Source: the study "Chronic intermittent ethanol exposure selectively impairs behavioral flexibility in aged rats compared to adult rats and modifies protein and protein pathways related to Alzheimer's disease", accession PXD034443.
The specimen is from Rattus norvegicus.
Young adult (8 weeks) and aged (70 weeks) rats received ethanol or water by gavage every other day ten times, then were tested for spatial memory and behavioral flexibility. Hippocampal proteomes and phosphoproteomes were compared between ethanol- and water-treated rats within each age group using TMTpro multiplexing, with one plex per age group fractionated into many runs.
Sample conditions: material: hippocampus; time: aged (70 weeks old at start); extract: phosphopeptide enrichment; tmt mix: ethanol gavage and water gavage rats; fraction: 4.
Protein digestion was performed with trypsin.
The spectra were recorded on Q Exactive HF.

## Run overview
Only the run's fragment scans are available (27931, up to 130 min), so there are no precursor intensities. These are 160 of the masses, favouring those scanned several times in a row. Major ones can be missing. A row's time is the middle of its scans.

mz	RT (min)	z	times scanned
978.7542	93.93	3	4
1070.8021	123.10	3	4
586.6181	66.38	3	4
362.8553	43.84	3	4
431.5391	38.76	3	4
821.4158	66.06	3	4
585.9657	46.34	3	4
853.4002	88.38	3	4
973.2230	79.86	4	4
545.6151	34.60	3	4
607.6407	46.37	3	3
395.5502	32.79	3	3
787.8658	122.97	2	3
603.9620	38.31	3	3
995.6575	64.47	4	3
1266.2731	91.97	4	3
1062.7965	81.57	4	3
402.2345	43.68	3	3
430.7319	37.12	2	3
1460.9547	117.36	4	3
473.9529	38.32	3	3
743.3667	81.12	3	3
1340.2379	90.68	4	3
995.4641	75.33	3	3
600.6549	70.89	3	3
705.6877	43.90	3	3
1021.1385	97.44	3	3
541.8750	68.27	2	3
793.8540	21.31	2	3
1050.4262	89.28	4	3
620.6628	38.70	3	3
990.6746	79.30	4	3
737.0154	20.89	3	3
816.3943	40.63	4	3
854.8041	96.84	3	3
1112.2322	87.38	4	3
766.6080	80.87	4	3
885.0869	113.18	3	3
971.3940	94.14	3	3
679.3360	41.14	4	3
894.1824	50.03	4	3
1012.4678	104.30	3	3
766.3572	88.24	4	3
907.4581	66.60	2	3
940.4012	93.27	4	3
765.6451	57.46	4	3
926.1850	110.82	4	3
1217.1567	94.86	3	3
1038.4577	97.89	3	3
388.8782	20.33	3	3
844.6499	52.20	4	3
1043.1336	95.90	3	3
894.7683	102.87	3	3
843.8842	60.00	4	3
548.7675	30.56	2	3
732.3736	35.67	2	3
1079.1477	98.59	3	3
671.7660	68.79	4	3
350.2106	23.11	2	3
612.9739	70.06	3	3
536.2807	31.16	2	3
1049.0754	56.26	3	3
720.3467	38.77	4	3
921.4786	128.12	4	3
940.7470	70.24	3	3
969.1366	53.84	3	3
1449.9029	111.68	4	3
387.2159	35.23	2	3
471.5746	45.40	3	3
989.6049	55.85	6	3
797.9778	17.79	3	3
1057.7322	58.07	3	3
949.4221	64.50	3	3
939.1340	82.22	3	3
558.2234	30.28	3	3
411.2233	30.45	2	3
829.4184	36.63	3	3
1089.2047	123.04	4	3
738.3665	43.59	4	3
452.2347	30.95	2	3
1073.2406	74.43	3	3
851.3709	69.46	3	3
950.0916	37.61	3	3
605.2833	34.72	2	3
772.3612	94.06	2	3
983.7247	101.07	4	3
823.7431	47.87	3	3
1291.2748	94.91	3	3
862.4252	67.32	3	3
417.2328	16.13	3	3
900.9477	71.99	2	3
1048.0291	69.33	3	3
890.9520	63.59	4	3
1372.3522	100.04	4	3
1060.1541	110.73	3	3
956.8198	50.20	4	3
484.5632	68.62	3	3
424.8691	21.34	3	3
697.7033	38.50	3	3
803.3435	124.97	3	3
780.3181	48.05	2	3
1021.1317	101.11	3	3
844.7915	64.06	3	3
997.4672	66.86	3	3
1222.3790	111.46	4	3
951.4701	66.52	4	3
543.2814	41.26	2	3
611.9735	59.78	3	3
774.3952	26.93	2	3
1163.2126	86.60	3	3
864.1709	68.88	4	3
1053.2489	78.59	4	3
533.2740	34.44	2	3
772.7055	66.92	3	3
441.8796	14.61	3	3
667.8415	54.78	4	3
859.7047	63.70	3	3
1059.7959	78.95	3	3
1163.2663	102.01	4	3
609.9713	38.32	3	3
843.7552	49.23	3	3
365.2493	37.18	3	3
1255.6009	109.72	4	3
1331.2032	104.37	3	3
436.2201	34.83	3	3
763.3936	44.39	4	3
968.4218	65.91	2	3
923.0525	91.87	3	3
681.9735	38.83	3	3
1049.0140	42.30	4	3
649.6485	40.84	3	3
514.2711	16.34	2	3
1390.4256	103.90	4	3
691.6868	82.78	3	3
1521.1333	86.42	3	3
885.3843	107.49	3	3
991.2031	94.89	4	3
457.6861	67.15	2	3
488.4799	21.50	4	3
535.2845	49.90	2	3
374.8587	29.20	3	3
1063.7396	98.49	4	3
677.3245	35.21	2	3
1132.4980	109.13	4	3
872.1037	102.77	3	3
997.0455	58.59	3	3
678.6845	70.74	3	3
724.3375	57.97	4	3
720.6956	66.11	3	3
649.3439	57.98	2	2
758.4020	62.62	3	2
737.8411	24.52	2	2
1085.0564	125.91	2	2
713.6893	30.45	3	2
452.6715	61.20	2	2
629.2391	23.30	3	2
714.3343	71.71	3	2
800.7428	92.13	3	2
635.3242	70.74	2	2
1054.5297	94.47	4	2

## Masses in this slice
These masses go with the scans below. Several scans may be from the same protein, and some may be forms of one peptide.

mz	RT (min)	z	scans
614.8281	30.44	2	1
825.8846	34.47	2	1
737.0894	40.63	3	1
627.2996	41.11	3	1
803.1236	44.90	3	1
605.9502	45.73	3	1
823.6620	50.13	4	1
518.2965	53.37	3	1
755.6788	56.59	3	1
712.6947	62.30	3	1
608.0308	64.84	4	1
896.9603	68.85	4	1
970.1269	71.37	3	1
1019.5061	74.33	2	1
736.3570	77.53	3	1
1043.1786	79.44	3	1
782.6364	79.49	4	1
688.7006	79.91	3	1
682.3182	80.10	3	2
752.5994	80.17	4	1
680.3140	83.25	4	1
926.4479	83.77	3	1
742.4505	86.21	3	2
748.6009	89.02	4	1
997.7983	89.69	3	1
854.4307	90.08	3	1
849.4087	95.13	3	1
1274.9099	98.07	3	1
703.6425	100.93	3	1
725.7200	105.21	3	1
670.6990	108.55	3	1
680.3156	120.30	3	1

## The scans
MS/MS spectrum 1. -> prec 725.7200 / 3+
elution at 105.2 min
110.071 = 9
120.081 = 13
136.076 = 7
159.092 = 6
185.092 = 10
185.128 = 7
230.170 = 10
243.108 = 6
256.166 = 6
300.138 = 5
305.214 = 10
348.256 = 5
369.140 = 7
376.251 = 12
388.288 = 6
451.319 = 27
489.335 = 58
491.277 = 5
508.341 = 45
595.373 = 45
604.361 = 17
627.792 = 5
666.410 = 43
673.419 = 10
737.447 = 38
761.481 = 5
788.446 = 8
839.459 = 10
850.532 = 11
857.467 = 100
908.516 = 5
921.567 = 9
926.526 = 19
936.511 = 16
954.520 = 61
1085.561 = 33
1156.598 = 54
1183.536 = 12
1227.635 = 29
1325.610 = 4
ID: [+304.2071]-ALPSN[+0.9840]S[+79.9663]PMAALAASGK[+304.2071]
How sure: 90%
Alternative assignments: none found
Protein: Vesicle-associated membrane protein-associated protein B (Vapb, Q9Z269)
Annotation: 185.09: int(PS); 185.13: int(AL); 256.17: int(AAL); 300.14: int(PMA); 305.21: intact tag; 348.26: a1+; 376.25: b1+; 451.32: y1+; 489.34: b2+; 508.34: y2+; 595.37: y3+; 666.41: y4+; 673.42: b4+; 737.45: y5+; 788.45: b5+; 850.53: y6+; 857.47: b6-H3PO4+; 921.57: y7+; 954.52: b7-H3PO4+; 1085.56: b8-H3PO4+; 1156.60: b9-H3PO4+; 1183.54: b8+; 1227.64: b10-H3PO4+; 1325.61: b10+

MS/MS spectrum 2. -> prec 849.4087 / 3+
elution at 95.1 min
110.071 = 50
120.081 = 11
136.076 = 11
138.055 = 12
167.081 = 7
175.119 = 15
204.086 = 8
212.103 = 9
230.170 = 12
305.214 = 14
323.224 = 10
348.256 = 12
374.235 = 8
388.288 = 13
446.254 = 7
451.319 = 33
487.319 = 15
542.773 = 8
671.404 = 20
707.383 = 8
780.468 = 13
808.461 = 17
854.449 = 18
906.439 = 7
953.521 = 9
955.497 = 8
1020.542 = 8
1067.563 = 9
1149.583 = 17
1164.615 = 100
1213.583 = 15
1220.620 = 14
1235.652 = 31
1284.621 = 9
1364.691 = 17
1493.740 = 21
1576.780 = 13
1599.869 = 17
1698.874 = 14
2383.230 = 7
ID: [+304.2071]-S[+79.9663]LPSHM[+15.9949]EEAPNVFQLYQR
How sure: 95%
Alternative assignments: none found
Protein: Vacuolar protein sorting 13 homolog D (Vps13d, A0A8I6GHP9)
Annotation: 110.07: H immonium; 120.08: F immonium; 136.08: Y immonium; 175.12: y1+; 212.10: int(PN); 305.21: intact tag; 487.32: b2-H3PO4+; 542.77: b7-H3PO4++; 671.40: b4-H3PO4+; 707.38: y5+; 808.46: b5-H3PO4+; 854.45: y6+; 906.44: b5+; 953.52: y7+; 955.50: b6-H3PO4+; 1067.56: y8+; 1164.62: y9+; 1213.58: b8-H3PO4+; 1235.65: y10+; 1284.62: b9-H3PO4+; 1364.69: y11+; 1493.74: y12+; 1576.78: y13-CH4SO+

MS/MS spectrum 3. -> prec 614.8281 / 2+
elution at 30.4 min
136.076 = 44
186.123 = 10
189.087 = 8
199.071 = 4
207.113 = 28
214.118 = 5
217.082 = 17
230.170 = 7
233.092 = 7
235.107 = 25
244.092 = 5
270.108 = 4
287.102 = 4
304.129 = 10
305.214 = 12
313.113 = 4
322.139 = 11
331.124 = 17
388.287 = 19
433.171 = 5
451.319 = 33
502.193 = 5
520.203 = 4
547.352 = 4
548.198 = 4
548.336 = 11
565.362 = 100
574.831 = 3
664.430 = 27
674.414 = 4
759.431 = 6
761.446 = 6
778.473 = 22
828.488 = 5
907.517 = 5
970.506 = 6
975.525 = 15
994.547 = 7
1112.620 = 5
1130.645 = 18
ID: YASENVNK[+304.2071]
How sure: 99%
Alternative assignments: none found
Protein: Ras-related protein Rab-1A (Rab1A, Q6NYB7) (or a close relative)
Annotation: 136.08: Y immonium; 186.12: int(NV-CO); 189.09: int(SE-CO); 199.07: int(SE-H2O); 207.11: a2+; 214.12: int(NV); 217.08: int(SE); 235.11: b2+; 244.09: int(EN); 304.13: b3-H2O+; 305.21: intact tag; 313.11: int(SEN-H2O); 322.14: b3+; 331.12: int(SEN); 433.17: b4-H2O+; 451.32: y1+; 547.35: y2-H2O+; 548.20: b5-NH3+; 548.34: y2-NH3+; 565.36: y2+; 664.43: y3+; 761.45: y4-NH3+; 778.47: y4+; 907.52: y5+; 994.55: y6+

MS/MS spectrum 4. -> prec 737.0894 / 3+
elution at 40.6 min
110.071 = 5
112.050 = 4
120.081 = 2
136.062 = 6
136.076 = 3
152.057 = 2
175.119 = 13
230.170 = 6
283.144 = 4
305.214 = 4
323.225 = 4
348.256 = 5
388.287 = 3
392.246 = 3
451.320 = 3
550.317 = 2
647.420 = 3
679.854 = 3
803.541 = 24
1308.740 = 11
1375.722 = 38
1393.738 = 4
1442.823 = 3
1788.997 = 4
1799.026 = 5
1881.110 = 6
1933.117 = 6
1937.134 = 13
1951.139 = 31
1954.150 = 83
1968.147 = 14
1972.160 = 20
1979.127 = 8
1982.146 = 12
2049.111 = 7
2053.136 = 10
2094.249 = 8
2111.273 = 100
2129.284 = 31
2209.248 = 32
ID: [+304.2071]-SSAAGK[+304.2071]ES[+79.9663]PK[+304.2071]VR
How sure: 90%
Alternative assignments: none found
Protein: Cyclin-dependent kinase 14 (Cdk14, A0A8I6A7V5)
Annotation: 175.12: y1+; 305.21: intact tag; 392.25: b1+; 550.32: b3+; 803.54: y4+; 1308.74: b8-H3PO4+; 1937.13: b11-H3PO4+; 2209.25: p+

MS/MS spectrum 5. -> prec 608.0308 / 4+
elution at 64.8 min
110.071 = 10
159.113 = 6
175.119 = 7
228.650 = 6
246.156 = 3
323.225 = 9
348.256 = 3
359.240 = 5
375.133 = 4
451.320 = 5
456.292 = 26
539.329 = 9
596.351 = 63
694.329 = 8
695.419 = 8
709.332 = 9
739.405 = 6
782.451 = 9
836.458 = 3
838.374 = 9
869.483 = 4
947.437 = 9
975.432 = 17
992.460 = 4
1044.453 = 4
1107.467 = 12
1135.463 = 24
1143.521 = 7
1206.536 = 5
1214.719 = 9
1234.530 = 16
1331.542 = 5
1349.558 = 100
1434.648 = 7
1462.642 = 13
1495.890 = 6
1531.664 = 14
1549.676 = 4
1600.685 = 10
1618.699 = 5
ID: [+304.2071]-DSSDEHC[+57.0215]VDISSVGT[+79.9663]PLAR
How sure: 99%
Alternative assignments: none found
Protein: Voltage-dependent R-type calcium channel subunit alpha-1E (Cacna1e, Q07652)
Annotation: 110.07: H immonium; 175.12: y1+; 228.65: y4++; 246.16: y2+; 359.24: y3+; 375.13: int(C[+57.0215]VD); 456.29: y4+; 539.33: y5-H3PO4+; 596.35: y6-H3PO4+; 694.33: y6+; 695.42: y7-H3PO4+; 709.33: b4+; 782.45: y8-H3PO4+; 838.37: b5+; 869.48: y9-H3PO4+; 947.44: a6+; 975.43: b6+; 1107.47: a7+; 1135.46: b7+; 1206.54: a8+; 1234.53: b8+; 1331.54: b9-H2O+; 1349.56: b9+; 1434.65: a10+; 1462.64: b10+; 1531.66: b11-H2O+; 1549.68: b11+; 1618.70: b12-H2O+

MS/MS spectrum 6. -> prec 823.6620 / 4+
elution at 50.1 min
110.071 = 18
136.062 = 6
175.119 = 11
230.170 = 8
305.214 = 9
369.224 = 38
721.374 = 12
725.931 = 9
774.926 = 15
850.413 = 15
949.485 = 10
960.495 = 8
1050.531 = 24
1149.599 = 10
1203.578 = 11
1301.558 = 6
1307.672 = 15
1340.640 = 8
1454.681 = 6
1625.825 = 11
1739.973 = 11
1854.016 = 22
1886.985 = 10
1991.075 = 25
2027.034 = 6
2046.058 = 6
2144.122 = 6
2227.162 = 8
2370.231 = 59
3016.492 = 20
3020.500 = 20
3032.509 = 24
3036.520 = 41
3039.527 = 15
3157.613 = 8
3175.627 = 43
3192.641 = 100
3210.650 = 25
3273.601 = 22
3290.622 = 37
ID: [+304.2071]-S[+79.9663]LQETDQDHNK[+304.2071]GTVTVENTHPPR
How sure: 90%
Alternative assignments: [+304.2071]-SLQET[+79.9663]DQDHNK[+304.2071]GTVTVENTHPPR (prob. 5%)
Protein: Ubiquitin carboxyl-terminal hydrolase (Usp45, A0A0G2K4S7)
Annotation, assuming the first: 110.07: H immonium; 175.12: y1+; 305.21: intact tag; 369.22: y3+; 721.37: y6+; 850.41: y7+; 949.49: y8+; 960.50: b6-H3PO4+; 1050.53: y9+; 1149.60: y10+; 1203.58: b8-H3PO4+; 1301.56: b8+; 1307.67: y12+; 1340.64: b9-H3PO4+; 1454.68: b10-H3PO4+; 1739.97: y13+; 1854.02: y14+; 1886.99: b11-H3PO4+; 1991.08: y15+; 2144.12: b14-H3PO4+

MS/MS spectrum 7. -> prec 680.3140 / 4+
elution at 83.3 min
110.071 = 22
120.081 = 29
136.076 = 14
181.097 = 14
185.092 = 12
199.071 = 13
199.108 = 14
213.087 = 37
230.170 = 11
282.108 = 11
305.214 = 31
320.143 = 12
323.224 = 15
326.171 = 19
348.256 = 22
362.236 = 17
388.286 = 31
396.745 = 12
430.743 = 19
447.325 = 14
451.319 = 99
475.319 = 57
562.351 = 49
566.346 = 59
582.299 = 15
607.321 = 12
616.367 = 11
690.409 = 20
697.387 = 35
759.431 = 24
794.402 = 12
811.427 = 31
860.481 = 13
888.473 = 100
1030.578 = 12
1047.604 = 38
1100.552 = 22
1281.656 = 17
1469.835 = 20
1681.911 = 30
ID: [+304.2071]-GISQS[+79.9663]EPDLSC[+57.0215]M[+15.9949]TTNMDK[+304.2071]
How sure: 99%
Alternative assignments: none found
Protein: Voltage-dependent R-type calcium channel subunit alpha-1E (Cacna1e, Q07652)
Annotation: 185.09: int(PD-CO); 213.09: int(PD); 305.21: intact tag; 326.17: int(PDL); 362.24: b1+; 447.33: a2+; 451.32: y1+; 475.32: b2+; 562.35: b3+; 566.35: y2+; 690.41: b4+; 697.39: y3+; 759.43: b5-H3PO4+; 794.40: y4-NH3+; 811.43: y4+; 888.47: b6-H3PO4+; 1100.55: b8-H3PO4+

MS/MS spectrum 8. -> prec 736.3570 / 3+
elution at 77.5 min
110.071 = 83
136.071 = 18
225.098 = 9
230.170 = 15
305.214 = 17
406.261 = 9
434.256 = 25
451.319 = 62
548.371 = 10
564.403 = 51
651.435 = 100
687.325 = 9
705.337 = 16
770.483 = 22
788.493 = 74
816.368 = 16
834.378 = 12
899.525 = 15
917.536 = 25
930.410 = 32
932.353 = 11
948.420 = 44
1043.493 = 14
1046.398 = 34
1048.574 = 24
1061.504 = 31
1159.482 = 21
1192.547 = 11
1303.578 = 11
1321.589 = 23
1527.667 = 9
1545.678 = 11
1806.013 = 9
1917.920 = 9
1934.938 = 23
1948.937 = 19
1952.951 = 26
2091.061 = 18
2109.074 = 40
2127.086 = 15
ID: [+304.2071]-ESS[+79.9663]DENLMEHSLK[+304.2071]
How sure: 50%
Alternative assignments: [+304.2071]-ES[+79.9663]SDENLMEHSLK[+304.2071] (prob. 45%)
Protein: receptor protein serine/threonine kinase (Bmpr2, F1LQC5)
Annotation, assuming the first: 110.07: H immonium; 225.10: int(HS); 305.21: intact tag; 406.26: a1+; 434.26: b1+; 451.32: y1+; 564.40: y2+; 651.44: y3+; 705.34: b4-H3PO4+; 770.48: y4-H2O+; 788.49: y4+; 834.38: b5-H3PO4+; 899.53: y5-H2O+; 917.54: y5+; 932.35: b5+; 948.42: b6-H3PO4+; 1046.40: b6+; 1048.57: y6+; 1061.50: b7-H3PO4+; 1159.48: b7+; 1192.55: b8-H3PO4+; 1321.59: b9-H3PO4+; 1545.68: b11-H3PO4+

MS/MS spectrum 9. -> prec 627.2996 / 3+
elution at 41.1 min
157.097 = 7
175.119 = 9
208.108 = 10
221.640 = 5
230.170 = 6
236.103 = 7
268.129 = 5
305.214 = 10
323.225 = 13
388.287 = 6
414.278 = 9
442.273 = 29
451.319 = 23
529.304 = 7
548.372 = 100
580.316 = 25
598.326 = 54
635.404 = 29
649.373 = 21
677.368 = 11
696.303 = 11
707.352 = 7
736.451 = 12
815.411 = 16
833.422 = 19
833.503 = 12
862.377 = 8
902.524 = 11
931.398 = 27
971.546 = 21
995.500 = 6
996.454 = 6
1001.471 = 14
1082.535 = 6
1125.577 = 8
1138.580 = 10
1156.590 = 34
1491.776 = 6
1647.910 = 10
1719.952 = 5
ID: [+304.2071]-HSS[+79.9663]PSS[+79.9663]PTSPK[+304.2071]
How sure: 80%
Alternative assignments: [+304.2071]-HSS[+79.9663]PS[+79.9663]SPTSPK[+304.2071] (prob. 15%)
Protein: Cyclin-dependent kinase 14 (Cdk14, A0A8I6A7V5)
Annotation, assuming the first: 221.64: b1++; 305.21: intact tag; 414.28: a1+; 442.27: b1+; 451.32: y1+; 529.30: b2+; 548.37: y2+; 598.33: b3-H3PO4+; 635.40: y3+; 696.30: b3+; 736.45: y4+; 833.50: y5+; 862.38: b5-H2O+; 902.52: y6-H3PO4+

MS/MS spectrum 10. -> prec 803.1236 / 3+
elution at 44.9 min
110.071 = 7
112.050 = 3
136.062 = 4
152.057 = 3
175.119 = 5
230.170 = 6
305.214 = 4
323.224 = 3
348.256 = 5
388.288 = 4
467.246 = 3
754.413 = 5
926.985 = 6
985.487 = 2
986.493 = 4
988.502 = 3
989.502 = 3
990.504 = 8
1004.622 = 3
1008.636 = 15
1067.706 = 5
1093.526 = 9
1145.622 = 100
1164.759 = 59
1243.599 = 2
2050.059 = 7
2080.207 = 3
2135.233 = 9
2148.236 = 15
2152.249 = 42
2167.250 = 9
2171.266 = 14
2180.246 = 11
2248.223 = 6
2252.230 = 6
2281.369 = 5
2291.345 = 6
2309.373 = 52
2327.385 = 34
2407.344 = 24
ID: [+304.2071]-AVNSTRET[+79.9663]PPK[+304.2071]SK[+304.2071]
How sure: 25%
Alternative assignments: [+304.2071]-AVNS[+79.9663]TRETPPK[+304.2071]SK[+304.2071] (prob. 25%); [+304.2071]-AVNST[+79.9663]RETPPK[+304.2071]SK[+304.2071] (prob. 10%); another sequence or form (prob. 40%)
Protein: Heterochromatin protein 1-binding protein 3 (Hp1bp3, Q6P747), if the peptide is right
Annotation, assuming the first: 305.21: intact tag; 348.26: a1+; 926.99: b11-NH3++; 1067.71: y4+; 1145.62: b8-H3PO4+; 1164.76: y5+; 1243.60: b8+; 2407.34: p+

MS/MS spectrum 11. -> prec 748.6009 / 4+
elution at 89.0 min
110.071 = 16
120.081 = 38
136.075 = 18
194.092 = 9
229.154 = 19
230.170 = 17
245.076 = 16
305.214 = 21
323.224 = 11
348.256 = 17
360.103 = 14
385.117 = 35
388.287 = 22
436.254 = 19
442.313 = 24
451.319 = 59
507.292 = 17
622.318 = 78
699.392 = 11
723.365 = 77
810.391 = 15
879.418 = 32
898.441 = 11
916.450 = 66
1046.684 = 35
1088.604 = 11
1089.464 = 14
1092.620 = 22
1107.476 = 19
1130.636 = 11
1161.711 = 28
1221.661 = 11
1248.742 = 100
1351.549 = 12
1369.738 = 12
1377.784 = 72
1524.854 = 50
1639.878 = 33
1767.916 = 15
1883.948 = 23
ID: [+304.2071]-MADTSS[+79.9663]MDEDFESDYK[+304.2071]K[+304.2071]
How sure: 85%
Alternative assignments: [+304.2071]-MADTS[+79.9663]SMDEDFESDYK[+304.2071]K[+304.2071] (prob. 10%)
Protein: ubiquitinyl hydrolase 1 (Usp32, A0ABK0LXJ2)
Annotation, assuming the first: 120.08: F immonium; 136.08: Y immonium; 245.08: int(DE); 305.21: intact tag; 360.10: int(DED); 436.25: b1+; 442.31: y2++; 451.32: y1+; 507.29: b2+; 622.32: b3+; 723.37: b4+; 810.39: b5+; 879.42: b6-H3PO4+; 1046.68: y3+; 1161.71: y4+; 1248.74: y5+; 1377.78: y6+; 1524.85: y7+; 1639.88: y8+; 1883.95: y10+

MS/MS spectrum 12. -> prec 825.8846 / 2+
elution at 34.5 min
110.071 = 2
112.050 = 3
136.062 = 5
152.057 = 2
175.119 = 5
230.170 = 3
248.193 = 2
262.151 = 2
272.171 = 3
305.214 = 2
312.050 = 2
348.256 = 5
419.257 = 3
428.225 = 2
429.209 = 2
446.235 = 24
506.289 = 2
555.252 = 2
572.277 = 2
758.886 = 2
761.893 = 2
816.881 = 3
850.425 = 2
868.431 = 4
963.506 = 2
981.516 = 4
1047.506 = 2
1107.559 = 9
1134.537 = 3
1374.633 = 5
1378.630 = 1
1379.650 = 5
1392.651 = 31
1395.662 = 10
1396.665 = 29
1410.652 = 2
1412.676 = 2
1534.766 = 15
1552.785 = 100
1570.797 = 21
ID: [+304.2071]-NSSSSTIGS[+79.9663]PSSR
How sure: 99%
Alternative assignments: none found
Protein: Vacuolar protein sorting 13 homolog D (Vps13d, A0A8I6GHP9)
Annotation: 175.12: y1+; 262.15: y2+; 305.21: intact tag; 419.26: b1+; 428.23: y4-H2O+; 429.21: y4-NH3+; 446.24: y4+; 506.29: b2+; 572.28: y6-H3PO4+; 816.88: p-H2O++; 850.43: b6-H2O+; 868.43: b6+; 963.51: b7-H2O+; 981.52: b7+; 1047.51: y11-H3PO4+; 1107.56: b9-H3PO4+; 1134.54: y12-H3PO4+

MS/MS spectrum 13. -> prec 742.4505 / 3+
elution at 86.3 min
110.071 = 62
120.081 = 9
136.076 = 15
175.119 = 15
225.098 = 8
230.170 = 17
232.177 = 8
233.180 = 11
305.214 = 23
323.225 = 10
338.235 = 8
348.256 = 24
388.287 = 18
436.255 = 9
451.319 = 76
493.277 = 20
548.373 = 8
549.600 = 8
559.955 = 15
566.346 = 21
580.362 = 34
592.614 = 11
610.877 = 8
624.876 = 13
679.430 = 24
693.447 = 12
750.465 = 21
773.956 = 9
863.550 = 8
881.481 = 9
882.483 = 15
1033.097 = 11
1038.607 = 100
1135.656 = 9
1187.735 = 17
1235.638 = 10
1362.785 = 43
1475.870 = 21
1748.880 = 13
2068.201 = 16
ID: [+304.2071]-EK[+304.2071]GDPLNIAIDK[+304.2071]
How sure: 99%
Alternative assignments: none found
Protein: Catenin alpha-2 (Ctnna2, A0ABK0LFY4)
Annotation: 305.21: intact tag; 451.32: y1+; 566.35: y2+; 624.88: b6++; 679.43: y3+; 750.47: y4+; 773.96: b9++; 863.55: y5+; 1038.61: b4+; 1135.66: b5+; 1187.74: y8+; 1362.79: b7+; 1475.87: b8+

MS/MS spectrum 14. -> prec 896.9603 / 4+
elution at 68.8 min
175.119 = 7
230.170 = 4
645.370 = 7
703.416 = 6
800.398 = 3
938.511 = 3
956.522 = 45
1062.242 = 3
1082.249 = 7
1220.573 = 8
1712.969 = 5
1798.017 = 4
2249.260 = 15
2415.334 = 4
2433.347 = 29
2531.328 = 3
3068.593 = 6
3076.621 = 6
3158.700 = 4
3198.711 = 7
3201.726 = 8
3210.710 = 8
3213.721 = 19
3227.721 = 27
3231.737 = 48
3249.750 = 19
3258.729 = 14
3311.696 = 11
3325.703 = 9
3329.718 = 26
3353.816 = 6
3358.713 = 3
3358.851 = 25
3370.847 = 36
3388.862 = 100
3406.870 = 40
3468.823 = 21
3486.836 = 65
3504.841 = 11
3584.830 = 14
ID: [+304.2071]-AGGGRPSS[+79.9663]PS[+79.9663]PSVVSEK[+304.2071]EK[+304.2071]EELER
How sure: 35%
Alternative assignments: [+304.2071]-AGGGRPSS[+79.9663]PSPSVVS[+79.9663]EK[+304.2071]EK[+304.2071]EELER (prob. 10%); [+304.2071]-AGGGRPSS[+79.9663]PSPS[+79.9663]VVSEK[+304.2071]EK[+304.2071]EELER (prob. 5%); another sequence or form (prob. 50%)
Protein: Calcium-dependent secretion activator 1 (Cadps, Q62717), if the peptide is right
Annotation, assuming the first: 175.12: y1+; 703.42: b5+; 956.52: b8-H3PO4+; 1220.57: b10-H3PO4+; 1798.02: y9+; 2249.26: y14-H2O+; 2433.35: y16-H3PO4+; 2531.33: y16+; 3584.83: p+

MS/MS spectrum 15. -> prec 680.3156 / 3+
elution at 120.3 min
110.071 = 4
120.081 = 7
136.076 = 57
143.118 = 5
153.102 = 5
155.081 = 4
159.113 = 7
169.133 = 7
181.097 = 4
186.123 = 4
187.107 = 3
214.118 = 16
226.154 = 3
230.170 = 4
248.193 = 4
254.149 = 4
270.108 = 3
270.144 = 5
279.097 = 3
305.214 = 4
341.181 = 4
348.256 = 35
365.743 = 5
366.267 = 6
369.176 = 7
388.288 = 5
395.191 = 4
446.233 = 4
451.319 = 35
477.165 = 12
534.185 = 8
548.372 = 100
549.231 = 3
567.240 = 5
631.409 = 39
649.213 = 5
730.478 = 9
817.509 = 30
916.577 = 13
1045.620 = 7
ID: not identified

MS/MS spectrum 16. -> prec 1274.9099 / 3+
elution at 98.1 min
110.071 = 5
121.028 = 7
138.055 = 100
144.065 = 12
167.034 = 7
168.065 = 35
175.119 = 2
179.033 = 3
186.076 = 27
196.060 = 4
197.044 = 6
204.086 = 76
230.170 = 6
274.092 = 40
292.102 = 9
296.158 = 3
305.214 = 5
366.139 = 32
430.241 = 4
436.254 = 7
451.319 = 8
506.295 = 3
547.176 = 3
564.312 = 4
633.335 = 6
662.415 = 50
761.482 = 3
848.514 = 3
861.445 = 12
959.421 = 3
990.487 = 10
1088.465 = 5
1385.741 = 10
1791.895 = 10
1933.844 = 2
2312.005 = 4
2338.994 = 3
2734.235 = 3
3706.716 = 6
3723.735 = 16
ID: [+304.2071]-MQS[+79.9663]LDEPWTEEEGDGPDHPYYNSVPNK[+304.2071]
How sure: 90%
Alternative assignments: none found
Protein: SHC-transforming protein 3 (Shc3, O70143)
Annotation: 110.07: H immonium; 305.21: intact tag; 436.25: b1+; 451.32: y1+; 564.31: b2+; 633.34: b3-H3PO4+; 662.42: y3+; 761.48: y4+; 848.51: y5+; 861.45: b5-H3PO4+; 959.42: b5+; 990.49: b6-H3PO4+; 1088.47: b6+; 1385.74: y9+; 1791.90: y13+; 1933.84: b14-H3PO4+

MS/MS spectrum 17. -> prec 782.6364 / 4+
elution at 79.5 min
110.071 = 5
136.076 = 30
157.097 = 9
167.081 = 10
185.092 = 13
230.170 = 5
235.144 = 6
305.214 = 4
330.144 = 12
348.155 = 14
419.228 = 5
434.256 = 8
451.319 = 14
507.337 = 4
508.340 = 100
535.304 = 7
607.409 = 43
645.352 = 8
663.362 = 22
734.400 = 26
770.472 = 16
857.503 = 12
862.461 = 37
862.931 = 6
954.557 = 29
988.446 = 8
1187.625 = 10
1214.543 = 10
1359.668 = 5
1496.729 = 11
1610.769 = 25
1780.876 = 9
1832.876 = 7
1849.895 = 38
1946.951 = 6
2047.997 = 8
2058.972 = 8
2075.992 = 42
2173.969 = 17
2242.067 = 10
ID: [+304.2071]-ETQAQPLDGDHNLGS[+79.9663]PEPSYVGK[+304.2071]
How sure: 99%
Alternative assignments: none found
Protein: Peroxisomal membrane protein PEX16 (Pex16, A0A0G2JWT6)
Annotation: 110.07: H immonium; 136.08: Y immonium; 157.10: int(VG); 167.08: int(PS-H2O); 185.09: int(PS); 305.21: intact tag; 330.14: int(PSY-H2O); 348.16: int(PSY); 434.26: b1+; 451.32: y1+; 508.34: y2+; 535.30: b2+; 607.41: y3+; 645.35: b3-H2O+; 663.36: b3+; 734.40: b4+; 770.47: y4+; 857.50: y5+; 862.46: b5+; 954.56: y6+; 1187.63: b8+; 1359.67: b10+; 1496.73: b11+; 1610.77: b12+; 1780.88: b14+; 1849.90: b15-H3PO4+; 1946.95: b16-H3PO4+; 2075.99: b17-H3PO4+; 2173.97: b17+

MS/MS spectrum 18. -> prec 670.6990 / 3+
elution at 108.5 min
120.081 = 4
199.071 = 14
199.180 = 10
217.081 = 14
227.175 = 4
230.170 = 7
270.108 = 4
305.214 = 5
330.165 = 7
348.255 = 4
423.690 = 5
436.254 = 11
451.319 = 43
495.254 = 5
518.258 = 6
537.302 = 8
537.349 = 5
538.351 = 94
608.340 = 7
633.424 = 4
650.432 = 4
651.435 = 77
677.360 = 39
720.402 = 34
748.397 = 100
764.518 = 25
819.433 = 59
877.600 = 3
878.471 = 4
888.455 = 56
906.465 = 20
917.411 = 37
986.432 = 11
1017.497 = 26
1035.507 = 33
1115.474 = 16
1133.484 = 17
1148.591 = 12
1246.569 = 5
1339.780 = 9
ID: [+304.2071]-MTAS[+79.9663]AASELILSK[+304.2071]
How sure: 99%
Alternative assignments: none found
Protein: Calcium-dependent secretion activator 1 (Cadps, Q62717)
Annotation: 199.07: int(SE-H2O); 199.18: int(LI-CO); 217.08: int(SE); 227.18: int(LI); 305.21: intact tag; 330.17: int(SEL); 436.25: b1+; 451.32: y1+; 537.30: b2+; 538.35: y2+; 608.34: b3+; 633.42: y3-H2O+; 651.44: y3+; 677.36: b4-H3PO4+; 748.40: b5-H3PO4+; 764.52: y4+; 819.43: b6-H3PO4+; 877.60: y5+; 906.47: b7-H3PO4+; 917.41: b6+; 986.43: b7-H2O+; 1035.51: b8-H3PO4+; 1115.47: b8-H2O+; 1133.48: b8+; 1148.59: b9-H3PO4+; 1246.57: b9+

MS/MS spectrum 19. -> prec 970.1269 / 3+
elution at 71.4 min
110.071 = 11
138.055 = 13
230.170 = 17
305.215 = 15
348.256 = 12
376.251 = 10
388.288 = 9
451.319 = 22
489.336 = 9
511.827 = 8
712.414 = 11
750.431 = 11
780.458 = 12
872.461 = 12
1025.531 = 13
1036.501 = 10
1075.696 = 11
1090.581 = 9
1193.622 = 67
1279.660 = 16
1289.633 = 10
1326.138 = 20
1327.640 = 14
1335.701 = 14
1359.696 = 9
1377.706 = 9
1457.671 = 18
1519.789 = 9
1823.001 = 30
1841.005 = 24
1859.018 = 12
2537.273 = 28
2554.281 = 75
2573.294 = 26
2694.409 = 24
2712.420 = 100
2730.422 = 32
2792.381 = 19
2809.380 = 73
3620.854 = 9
ID: [+304.2071]-YNTEGRVS[+79.9663]PSPSQES[+79.9663]LSSSK[+304.2071]
How sure: 55%
Alternative assignments: [+304.2071]-YNTEGRVS[+79.9663]PSPS[+79.9663]QESLSSSK[+304.2071] (prob. 25%); [+304.2071]-YNTEGRVS[+79.9663]PS[+79.9663]PSQESLSSSK[+304.2071] (prob. 5%); another sequence or form (prob. 15%)
Protein: WD repeat-containing protein 44 (Wdr44, Q9R037), if the peptide is right
Annotation, assuming the first: 305.22: intact tag; 451.32: y1+; 712.41: y4+; 1025.53: b6+; 1193.62: b8-H3PO4+; 1335.70: y10-H3PO4+; 1377.71: b10-H3PO4+; 1457.67: b10-H2O+; 1519.79: y12-H3PO4+

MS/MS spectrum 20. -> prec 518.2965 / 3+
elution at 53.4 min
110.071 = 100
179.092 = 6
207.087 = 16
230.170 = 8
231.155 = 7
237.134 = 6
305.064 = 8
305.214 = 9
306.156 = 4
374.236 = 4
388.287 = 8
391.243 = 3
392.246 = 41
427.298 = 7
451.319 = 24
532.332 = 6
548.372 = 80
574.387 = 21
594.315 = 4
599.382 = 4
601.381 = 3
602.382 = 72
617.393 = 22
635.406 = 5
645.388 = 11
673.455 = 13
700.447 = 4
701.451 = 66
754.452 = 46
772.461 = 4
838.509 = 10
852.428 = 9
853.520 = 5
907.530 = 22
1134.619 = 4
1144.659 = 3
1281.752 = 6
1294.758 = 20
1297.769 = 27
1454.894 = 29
ID: [+304.2071]-SPIVHS[+79.9663]PK[+304.2071]
How sure: 99%
Alternative assignments: none found
Protein: Pre-mRNA cleavage complex 2 protein Pcf11 (Pcf11, A0A8I6GJT1)
Annotation: 110.07: H immonium; 237.13: int(VH); 305.06: int(HS[+79.9663]); 305.21: intact tag; 392.25: b1+; 451.32: y1+; 532.33: y7-H3PO4++; 548.37: y2+; 574.39: a3+; 602.38: b3+; 617.39: y3-H3PO4+; 673.46: a4+; 701.45: b4+; 754.45: y4-H3PO4+; 838.51: b5+; 852.43: y4+; 853.52: y5-H3PO4+; 907.53: b6-H3PO4+

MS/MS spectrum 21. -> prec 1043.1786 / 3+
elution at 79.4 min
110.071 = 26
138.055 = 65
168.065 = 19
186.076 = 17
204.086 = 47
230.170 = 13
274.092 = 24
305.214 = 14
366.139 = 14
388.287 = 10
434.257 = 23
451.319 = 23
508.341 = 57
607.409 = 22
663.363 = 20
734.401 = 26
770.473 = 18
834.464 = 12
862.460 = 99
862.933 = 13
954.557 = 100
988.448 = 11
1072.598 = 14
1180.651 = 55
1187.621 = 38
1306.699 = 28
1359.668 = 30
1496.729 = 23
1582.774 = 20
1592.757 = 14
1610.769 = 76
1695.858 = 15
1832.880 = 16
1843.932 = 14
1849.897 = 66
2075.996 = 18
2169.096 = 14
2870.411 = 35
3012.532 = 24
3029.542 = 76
The same neutral mass as scan 17, in a different charge state and at about the same time. Shared peaks include scan 17's b10+, b11+, b12+, y1+, y2+, y3+, y4+ and y6+.
ID: [+304.2071]-ETQAQPLDGDHNLGS[+79.9663]PEPSYVGK[+304.2071]
How sure: 99%
Alternative assignments: none found
Protein: Peroxisomal membrane protein PEX16 (Pex16, A0A0G2JWT6)
Annotation: 110.07: H immonium; 305.21: intact tag; 434.26: b1+; 451.32: y1+; 508.34: y2+; 607.41: y3+; 663.36: b3+; 734.40: b4+; 770.47: y4+; 834.46: a5+; 862.46: b5+; 954.56: y6+; 1072.60: b7+; 1180.65: y8+; 1187.62: b8+; 1306.70: y10-H3PO4+; 1359.67: b10+; 1496.73: b11+; 1582.77: a12+; 1592.76: b12-H2O+; 1610.77: b12+; 1849.90: b15-H3PO4+; 2076.00: b17-H3PO4+

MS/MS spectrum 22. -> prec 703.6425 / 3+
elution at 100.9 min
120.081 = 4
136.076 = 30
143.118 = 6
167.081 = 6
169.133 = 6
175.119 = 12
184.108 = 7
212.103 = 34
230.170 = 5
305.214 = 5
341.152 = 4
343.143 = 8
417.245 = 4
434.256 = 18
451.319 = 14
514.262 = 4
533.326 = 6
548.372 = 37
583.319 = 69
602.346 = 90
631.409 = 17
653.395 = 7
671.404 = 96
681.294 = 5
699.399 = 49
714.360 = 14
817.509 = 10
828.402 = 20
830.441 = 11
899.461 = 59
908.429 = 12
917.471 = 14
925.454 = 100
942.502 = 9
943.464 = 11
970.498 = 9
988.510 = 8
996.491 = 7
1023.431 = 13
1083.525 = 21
ID: [+304.2071]-EVS[+79.9663]PMSAPNMPS[+79.9663]IER
How sure: 99%
Alternative assignments: none found
Protein: Voltage-dependent R-type calcium channel subunit alpha-1E (Cacna1e, Q07652)
Annotation: 175.12: y1+; 184.11: int(PN-CO); 212.10: int(PN); 305.21: intact tag; 341.15: y5++; 343.14: int(PNM); 417.25: y3+; 434.26: b1+; 533.33: b2+; 583.32: y5-H3PO4+; 602.35: b3-H3PO4+; 681.29: y5+; 699.40: b4-H3PO4+; 714.36: y6-H3PO4+; 828.40: y7-H3PO4+; 830.44: b5-H3PO4+; 917.47: b6-H3PO4+; 925.45: y8-H3PO4+; 988.51: b7-H3PO4+; 996.49: y9-H3PO4+; 1023.43: y8+; 1083.53: y10-H3PO4+

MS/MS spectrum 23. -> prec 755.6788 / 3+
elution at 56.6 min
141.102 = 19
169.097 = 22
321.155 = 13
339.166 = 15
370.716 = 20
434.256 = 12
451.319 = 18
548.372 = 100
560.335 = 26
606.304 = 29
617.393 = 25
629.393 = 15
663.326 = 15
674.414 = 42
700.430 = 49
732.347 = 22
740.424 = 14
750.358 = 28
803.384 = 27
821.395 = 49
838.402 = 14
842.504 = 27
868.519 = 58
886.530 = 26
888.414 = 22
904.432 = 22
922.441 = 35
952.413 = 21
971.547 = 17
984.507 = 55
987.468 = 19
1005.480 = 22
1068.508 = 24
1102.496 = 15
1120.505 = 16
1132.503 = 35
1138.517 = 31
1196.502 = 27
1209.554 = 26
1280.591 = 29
ID: [+304.2071]-SVS[+79.9663]PTVNPM[+15.9949]STAM[+15.9949]QNER
How sure: 85%
Alternative assignments: [+304.2071]-S[+79.9663]VSPTVNPM[+15.9949]STAM[+15.9949]QNER (prob. 5%)
Protein: receptor protein serine/threonine kinase (Bmpr2, F1LQC5)
Annotation, assuming the first: 560.34: b3-H3PO4+; 838.40: b5-H2O+; 888.41: y16-H3PO4++; 952.41: y8+; 971.55: b7-H3PO4+; 1132.50: y10-CH4SO+; 1196.50: y10+

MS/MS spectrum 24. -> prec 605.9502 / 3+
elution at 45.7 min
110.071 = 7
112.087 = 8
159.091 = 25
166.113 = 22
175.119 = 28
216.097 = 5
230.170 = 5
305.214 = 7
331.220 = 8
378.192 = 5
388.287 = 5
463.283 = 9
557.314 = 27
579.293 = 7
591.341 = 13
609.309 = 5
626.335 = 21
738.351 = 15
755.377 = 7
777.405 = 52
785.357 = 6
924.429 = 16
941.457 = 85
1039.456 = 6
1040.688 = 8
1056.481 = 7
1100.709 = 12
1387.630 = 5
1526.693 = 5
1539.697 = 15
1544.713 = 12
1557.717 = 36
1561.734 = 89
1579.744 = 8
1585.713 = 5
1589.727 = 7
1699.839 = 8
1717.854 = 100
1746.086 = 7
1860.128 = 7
ID: [+304.2071]-GTQADWES[+79.9663]PERR
How sure: 99%
Alternative assignments: none found
Protein: Voltage-dependent R-type calcium channel subunit alpha-1E (Cacna1e, Q07652)
Annotation: 112.09: R-NH3 immonium; 159.09: W immonium; 166.11: y2++; 175.12: y1+; 305.21: intact tag; 331.22: y2+; 378.19: y6-H3PO4++; 463.28: b2+; 557.31: y4+; 591.34: b3+; 626.34: y5-H3PO4+; 755.38: y6-H3PO4+; 777.41: b5+; 941.46: y7-H3PO4+; 1056.48: y8-H3PO4+; 1387.63: b10-H3PO4+

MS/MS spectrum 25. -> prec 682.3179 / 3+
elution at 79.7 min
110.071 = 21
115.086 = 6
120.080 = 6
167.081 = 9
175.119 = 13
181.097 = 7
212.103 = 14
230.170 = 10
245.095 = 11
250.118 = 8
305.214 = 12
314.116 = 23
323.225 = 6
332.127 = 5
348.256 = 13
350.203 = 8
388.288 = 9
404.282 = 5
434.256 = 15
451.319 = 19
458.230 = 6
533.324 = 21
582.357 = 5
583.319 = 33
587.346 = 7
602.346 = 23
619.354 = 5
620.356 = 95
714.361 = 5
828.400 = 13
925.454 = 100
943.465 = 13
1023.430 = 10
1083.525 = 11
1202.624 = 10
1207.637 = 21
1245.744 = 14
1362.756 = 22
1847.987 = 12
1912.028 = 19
Relative to scan 22, the neutral mass is about 63.97 Da lighter. The peaks in common include scan 22's b1+, b2+, y1+ and y8+.
ID: [+304.2071]-EVSPM[+15.9949]SAPNMPS[+79.9663]IER
How sure: 99%
Alternative assignments: none found
Protein: Voltage-dependent R-type calcium channel subunit alpha-1E (Cacna1e, Q07652)
Annotation: 175.12: y1+; 212.10: int(PN); 245.10: int(PM[+15.9949]); 305.21: intact tag; 314.12: int(SPM[+15.9949]-H2O); 332.13: int(SPM[+15.9949]); 434.26: b1+; 533.32: b2+; 583.32: y5-H3PO4+; 602.35: b3-H2O+; 620.36: b3+; 714.36: y6-H3PO4+; 828.40: y7-H3PO4+; 925.45: y8-H3PO4+; 1023.43: y8+; 1083.53: y10-H3PO4+

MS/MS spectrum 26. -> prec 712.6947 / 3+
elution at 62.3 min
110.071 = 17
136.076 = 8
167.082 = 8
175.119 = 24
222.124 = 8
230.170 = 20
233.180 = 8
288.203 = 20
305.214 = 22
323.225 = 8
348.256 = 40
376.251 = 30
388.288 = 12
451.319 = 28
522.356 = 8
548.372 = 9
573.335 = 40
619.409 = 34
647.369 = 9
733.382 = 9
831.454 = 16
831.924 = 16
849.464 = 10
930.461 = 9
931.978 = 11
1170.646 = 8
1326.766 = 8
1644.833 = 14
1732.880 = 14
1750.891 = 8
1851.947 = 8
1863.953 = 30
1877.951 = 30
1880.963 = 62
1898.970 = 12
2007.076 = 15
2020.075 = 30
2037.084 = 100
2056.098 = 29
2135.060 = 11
ID: [+304.2071]-APEC[+57.0215]S[+79.9663]SK[+304.2071]DGVELR
How sure: 50%
Alternative assignments: [+304.2071]-APEC[+57.0215]SS[+79.9663]K[+304.2071]DGVELR (prob. 25%); another sequence or form (prob. 25%)
Protein: Guided entry of tail-anchored proteins factor CAMLG (Camlg, Q6DGG9), if the peptide is right
Annotation, assuming the first: 175.12: y1+; 288.20: y2+; 305.21: intact tag; 348.26: a1+; 376.25: b1+; 573.34: y5+; 733.38: b8-H3PO4++; 831.92: y12-H3PO4++; 1750.89: b11-H3PO4+; 1863.95: b12-H3PO4+

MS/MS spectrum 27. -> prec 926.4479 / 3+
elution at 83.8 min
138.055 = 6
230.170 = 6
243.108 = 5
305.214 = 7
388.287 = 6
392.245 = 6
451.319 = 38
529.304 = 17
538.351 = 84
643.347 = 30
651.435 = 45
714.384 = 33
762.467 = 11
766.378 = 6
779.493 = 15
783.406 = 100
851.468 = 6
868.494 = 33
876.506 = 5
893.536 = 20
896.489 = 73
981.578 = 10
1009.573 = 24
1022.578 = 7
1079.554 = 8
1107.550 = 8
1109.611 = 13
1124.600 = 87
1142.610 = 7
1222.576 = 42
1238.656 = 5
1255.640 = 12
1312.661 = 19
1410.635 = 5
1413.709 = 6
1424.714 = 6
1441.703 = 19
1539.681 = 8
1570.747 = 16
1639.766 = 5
ID: [+304.2071]-SHNAS[+79.9663]IIDMGEESENQLSK[+304.2071]
How sure: 99%
Alternative assignments: none found
Protein: Calcium-dependent secretion activator 1 (Cadps, Q62717)
Annotation: 243.11: int(NQ); 305.21: intact tag; 392.25: b1+; 451.32: y1+; 529.30: b2+; 538.35: y2+; 643.35: b3+; 651.44: y3+; 714.38: b4+; 762.47: y4-NH3+; 779.49: y4+; 783.41: b5-H3PO4+; 876.51: y5-NH3+; 893.54: y5+; 896.49: b6-H3PO4+; 1009.57: b7-H3PO4+; 1022.58: y6+; 1079.55: a7+; 1107.55: b7+; 1109.61: y7+; 1124.60: b8-H3PO4+; 1222.58: b8+; 1238.66: y8+; 1255.64: b9-H3PO4+; 1312.66: b10-H3PO4+; 1410.64: b10+; 1424.71: y10+; 1441.70: b11-H3PO4+; 1539.68: b11+; 1570.75: b12-H3PO4+

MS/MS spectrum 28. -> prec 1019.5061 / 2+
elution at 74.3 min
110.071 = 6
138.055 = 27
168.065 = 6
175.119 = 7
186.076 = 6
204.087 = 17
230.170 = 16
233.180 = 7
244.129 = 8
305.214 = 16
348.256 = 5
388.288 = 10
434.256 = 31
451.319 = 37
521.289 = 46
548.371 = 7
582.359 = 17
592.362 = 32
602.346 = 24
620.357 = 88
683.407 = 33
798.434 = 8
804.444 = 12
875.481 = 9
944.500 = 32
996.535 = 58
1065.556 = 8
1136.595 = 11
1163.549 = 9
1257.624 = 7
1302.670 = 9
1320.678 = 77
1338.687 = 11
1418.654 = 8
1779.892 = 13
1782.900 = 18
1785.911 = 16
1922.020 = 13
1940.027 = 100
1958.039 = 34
ID: [+304.2071]-ESVPSAS[+79.9663]PTDTMK[+304.2071]
How sure: 99%
Alternative assignments: none found
Protein: Vacuolar protein sorting 13 homolog D (Vps13d, A0A8I6GHP9)
Annotation: 305.21: intact tag; 434.26: b1+; 451.32: y1+; 521.29: b2+; 582.36: y2+; 592.36: a3+; 602.35: b3-H2O+; 620.36: b3+; 683.41: y3+; 798.43: y4+; 804.44: b5+; 875.48: b6+; 944.50: b7-H3PO4+; 996.54: y6+; 1065.56: y7-H3PO4+; 1136.60: y8-H3PO4+; 1257.62: b10-H3PO4+; 1320.68: y10-H3PO4+; 1418.65: y10+

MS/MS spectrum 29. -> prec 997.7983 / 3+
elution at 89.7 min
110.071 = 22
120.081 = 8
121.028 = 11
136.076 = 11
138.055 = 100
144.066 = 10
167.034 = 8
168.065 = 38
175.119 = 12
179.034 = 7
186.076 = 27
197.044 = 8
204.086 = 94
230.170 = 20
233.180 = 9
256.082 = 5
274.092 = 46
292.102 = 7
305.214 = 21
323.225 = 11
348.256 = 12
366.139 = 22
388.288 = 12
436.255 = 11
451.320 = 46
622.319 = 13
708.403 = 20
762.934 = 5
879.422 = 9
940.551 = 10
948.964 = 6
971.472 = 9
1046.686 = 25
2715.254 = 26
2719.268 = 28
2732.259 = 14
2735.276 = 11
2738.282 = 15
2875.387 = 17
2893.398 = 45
ID: [+304.2071]-MADTS[+79.9663]SMDEDFESDYK[+304.2071]K[+304.2071]
How sure: 35%
Alternative assignments: [+304.2071]-MADT[+79.9663]SSMDEDFESDYK[+304.2071]K[+304.2071] (prob. 25%); [+304.2071]-MADTSS[+79.9663]MDEDFESDYK[+304.2071]K[+304.2071] (prob. 25%)
Protein: ubiquitinyl hydrolase 1 (Usp32, A0ABK0LXJ2)
Annotation, assuming the first: 120.08: F immonium; 136.08: Y immonium; 305.21: intact tag; 436.26: b1+; 451.32: y1+; 622.32: b3+; 762.93: y7++; 879.42: b6-H3PO4+; 1046.69: y3+

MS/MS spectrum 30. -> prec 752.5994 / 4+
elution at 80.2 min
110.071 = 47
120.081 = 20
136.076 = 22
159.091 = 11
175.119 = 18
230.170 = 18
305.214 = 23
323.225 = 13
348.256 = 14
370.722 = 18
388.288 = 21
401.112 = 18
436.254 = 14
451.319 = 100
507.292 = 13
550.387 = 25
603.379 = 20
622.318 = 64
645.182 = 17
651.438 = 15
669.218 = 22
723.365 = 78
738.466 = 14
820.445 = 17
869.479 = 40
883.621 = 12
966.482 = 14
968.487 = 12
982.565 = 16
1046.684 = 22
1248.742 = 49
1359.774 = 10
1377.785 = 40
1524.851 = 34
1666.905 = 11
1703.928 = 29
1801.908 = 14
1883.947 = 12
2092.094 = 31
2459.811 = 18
Relative to scan 11, the neutral mass is about 15.99 Da heavier. The peaks in common include that scan's b3+, b4+, y1+, y3+, y5+, y6+, y7+ and y10+.
ID: [+304.2071]-MADTSS[+79.9663]M[+15.9949]DEDFESDYK[+304.2071]K[+304.2071]
How sure: 60%
Alternative assignments: [+304.2071]-MADTS[+79.9663]SM[+15.9949]DEDFESDYK[+304.2071]K[+304.2071] (prob. 40%)
Protein: ubiquitinyl hydrolase 1 (Usp32, A0ABK0LXJ2)
Annotation, assuming the first: 120.08: F immonium; 136.08: Y immonium; 305.21: intact tag; 436.25: b1+; 451.32: y1+; 507.29: b2+; 622.32: b3+; 723.37: b4+; 820.45: y8++; 883.62: y2+; 1046.68: y3+; 1248.74: y5+; 1359.77: y6-H2O+; 1377.79: y6+; 1524.85: y7+; 1883.95: y10+

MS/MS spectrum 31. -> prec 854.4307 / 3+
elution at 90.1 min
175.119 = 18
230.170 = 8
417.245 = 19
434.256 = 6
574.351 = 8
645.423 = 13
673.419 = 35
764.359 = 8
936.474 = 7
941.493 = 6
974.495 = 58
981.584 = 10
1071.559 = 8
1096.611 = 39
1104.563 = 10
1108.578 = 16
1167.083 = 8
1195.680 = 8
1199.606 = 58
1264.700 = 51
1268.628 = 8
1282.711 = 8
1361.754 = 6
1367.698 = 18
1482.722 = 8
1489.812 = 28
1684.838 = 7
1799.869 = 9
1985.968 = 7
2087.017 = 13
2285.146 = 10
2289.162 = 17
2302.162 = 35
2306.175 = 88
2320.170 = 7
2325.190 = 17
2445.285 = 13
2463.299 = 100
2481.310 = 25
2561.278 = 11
ID: [+304.2071]-EK[+304.2071]DDVS[+79.9663]PQPLMTDLER
How sure: 99%
Alternative assignments: none found
Protein: Vacuolar protein sorting 13 homolog D (Vps13d, A0A8I6GHP9)
Annotation: 175.12: y1+; 417.25: y3+; 434.26: b1+; 764.36: y6+; 974.50: y8+; 981.58: b3+; 1096.61: b4+; 1195.68: b5+; 1199.61: y10+; 1264.70: b6-H3PO4+; 1268.63: y11-H3PO4+; 1361.75: b7-H3PO4+; 1367.70: y12-H3PO4+; 1482.72: y13-H3PO4+; 1489.81: b8-H3PO4+; 1684.84: b9+; 2561.28: p+

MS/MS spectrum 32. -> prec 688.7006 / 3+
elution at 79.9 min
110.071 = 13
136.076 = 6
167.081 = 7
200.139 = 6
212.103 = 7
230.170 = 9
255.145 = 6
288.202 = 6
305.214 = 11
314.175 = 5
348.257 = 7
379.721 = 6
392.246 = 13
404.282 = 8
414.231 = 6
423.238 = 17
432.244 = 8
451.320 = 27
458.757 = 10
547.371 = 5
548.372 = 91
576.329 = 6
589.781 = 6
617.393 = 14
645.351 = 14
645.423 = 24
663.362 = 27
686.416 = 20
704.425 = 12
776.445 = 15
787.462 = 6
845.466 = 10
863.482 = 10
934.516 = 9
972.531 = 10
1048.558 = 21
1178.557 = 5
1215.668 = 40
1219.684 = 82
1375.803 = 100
ID: [+304.2071]-SPSSLSANITSS[+79.9663]PK[+304.2071]
How sure: 90%
Alternative assignments: [+304.2071]-SPSSLSANITS[+79.9663]SPK[+304.2071] (prob. 5%)
Protein: ubiquitinyl hydrolase 1 (Usp32, A0ABK0LXJ2)
Annotation, assuming the first: 305.21: intact tag; 392.25: b1+; 451.32: y1+; 548.37: y2+; 576.33: b3+; 617.39: y3-H3PO4+; 645.35: b4-H2O+; 663.36: b4+; 704.43: y4-H3PO4+; 776.45: b5+; 845.47: b6-H2O+; 863.48: b6+; 934.52: b7+; 1048.56: b8+

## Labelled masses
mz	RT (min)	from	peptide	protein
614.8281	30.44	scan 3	YASENVNK[+304.2071]	Rab1A (or a close relative)
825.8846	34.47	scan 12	[+304.2071]-NSSSSTIGS[+79.9663]PSSR	Vps13d
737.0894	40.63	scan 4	[+304.2071]-SSAAGK[+304.2071]ES[+79.9663]PK[+304.2071]VR	Cdk14
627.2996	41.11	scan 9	[+304.2071]-HSS[+79.9663]PSS[+79.9663]PTSPK[+304.2071] (site uncertain)	Cdk14
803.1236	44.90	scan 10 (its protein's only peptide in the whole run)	[+304.2071]-AVNSTRET[+79.9663]PPK[+304.2071]SK[+304.2071] (only a guess)	Hp1bp3, if the peptide is right (rests on one peptide)
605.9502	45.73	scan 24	[+304.2071]-GTQADWES[+79.9663]PERR	Cacna1e
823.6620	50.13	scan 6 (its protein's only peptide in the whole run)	[+304.2071]-S[+79.9663]LQETDQDHNK[+304.2071]GTVTVENTHPPR (site uncertain)	Usp45 (rests on one peptide)
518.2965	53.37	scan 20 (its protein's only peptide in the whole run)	[+304.2071]-SPIVHS[+79.9663]PK[+304.2071]	Pcf11 (rests on one peptide)
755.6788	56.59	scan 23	[+304.2071]-SVS[+79.9663]PTVNPM[+15.9949]STAM[+15.9949]QNER (site uncertain)	Bmpr2
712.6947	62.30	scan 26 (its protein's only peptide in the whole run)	[+304.2071]-APEC[+57.0215]S[+79.9663]SK[+304.2071]DGVELR (uncertain)	Camlg, if the peptide is right (rests on one peptide)
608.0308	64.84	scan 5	[+304.2071]-DSSDEHC[+57.0215]VDISSVGT[+79.9663]PLAR	Cacna1e
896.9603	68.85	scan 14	[+304.2071]-AGGGRPSS[+79.9663]PS[+79.9663]PSVVSEK[+304.2071]EK[+304.2071]EELER (only a guess)	Cadps, if the peptide is right
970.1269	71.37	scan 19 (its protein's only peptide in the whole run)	[+304.2071]-YNTEGRVS[+79.9663]PSPSQES[+79.9663]LSSSK[+304.2071] (uncertain)	Wdr44, if the peptide is right (rests on one peptide)
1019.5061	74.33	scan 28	[+304.2071]-ESVPSAS[+79.9663]PTDTMK[+304.2071]	Vps13d
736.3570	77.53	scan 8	[+304.2071]-ESS[+79.9663]DENLMEHSLK[+304.2071] (site uncertain)	Bmpr2
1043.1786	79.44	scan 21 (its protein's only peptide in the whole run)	[+304.2071]-ETQAQPLDGDHNLGS[+79.9663]PEPSYVGK[+304.2071]	Pex16 (rests on one peptide)
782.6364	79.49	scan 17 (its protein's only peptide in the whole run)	[+304.2071]-ETQAQPLDGDHNLGS[+79.9663]PEPSYVGK[+304.2071]	Pex16 (rests on one peptide)
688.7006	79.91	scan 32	[+304.2071]-SPSSLSANITSS[+79.9663]PK[+304.2071] (site uncertain)	Usp32
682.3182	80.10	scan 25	[+304.2071]-EVSPM[+15.9949]SAPNMPS[+79.9663]IER	Cacna1e
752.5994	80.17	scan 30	[+304.2071]-MADTSS[+79.9663]M[+15.9949]DEDFESDYK[+304.2071]K[+304.2071] (site uncertain)	Usp32
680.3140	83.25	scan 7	[+304.2071]-GISQS[+79.9663]EPDLSC[+57.0215]M[+15.9949]TTNMDK[+304.2071]	Cacna1e
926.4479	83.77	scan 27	[+304.2071]-SHNAS[+79.9663]IIDMGEESENQLSK[+304.2071]	Cadps
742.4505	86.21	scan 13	[+304.2071]-EK[+304.2071]GDPLNIAIDK[+304.2071]	Ctnna2
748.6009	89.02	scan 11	[+304.2071]-MADTSS[+79.9663]MDEDFESDYK[+304.2071]K[+304.2071] (site uncertain)	Usp32
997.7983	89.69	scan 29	[+304.2071]-MADTS[+79.9663]SMDEDFESDYK[+304.2071]K[+304.2071] (site uncertain)	Usp32
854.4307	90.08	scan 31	[+304.2071]-EK[+304.2071]DDVS[+79.9663]PQPLMTDLER	Vps13d
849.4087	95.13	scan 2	[+304.2071]-S[+79.9663]LPSHM[+15.9949]EEAPNVFQLYQR	Vps13d
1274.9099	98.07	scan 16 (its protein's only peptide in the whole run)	[+304.2071]-MQS[+79.9663]LDEPWTEEEGDGPDHPYYNSVPNK[+304.2071]	Shc3 (rests on one peptide)
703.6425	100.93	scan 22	[+304.2071]-EVS[+79.9663]PMSAPNMPS[+79.9663]IER	Cacna1e
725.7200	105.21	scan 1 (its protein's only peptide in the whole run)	[+304.2071]-ALPSN[+0.9840]S[+79.9663]PMAALAASGK[+304.2071]	Vapb (rests on one peptide)
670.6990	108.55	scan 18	[+304.2071]-MTAS[+79.9663]AASELILSK[+304.2071]	Cadps
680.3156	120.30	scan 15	unknown	-

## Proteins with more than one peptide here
- Scans 2, 12, 28 and 31: 4 peptides of Vacuolar protein sorting 13 homolog D (Vps13d, A0A8I6GHP9). These scans cover residues 1135-1150, 1726-1743, 2075-2087 and 3003-3015 of its 4390 residues.
- Scans 4 and 9: 2 peptides of Cyclin-dependent kinase 14 (Cdk14, A0A8I6A7V5). These scans cover residues 113-124 and 126-136 of its 477 residues.
- Scans 5, 7, 22, 24 and 25: 4 peptides of Voltage-dependent R-type calcium channel subunit alpha-1E (Cacna1e, Q07652). These scans cover residues 377-395, 685-699, 997-1014 and 2015-2026 of its 2222 residues.
- Scans 8 and 23: 2 peptides of receptor protein serine/threonine kinase (Bmpr2, F1LQC5). These scans cover residues 527-543 and 693-705 of its 1052 residues.
- Scans 11, 29, 30 and 32: 2 peptides of ubiquitinyl hydrolase 1 (Usp32, A0ABK0LXJ2). These scans cover residues 1432-1445 and 1654-1670 of its 1675 residues.
- Scans 18 and 27: 2 peptides of Calcium-dependent secretion activator 1 (Cadps, Q62717). These scans cover residues 256-268 and 371-389 of its 1289 residues. Scan 14 may belong here too.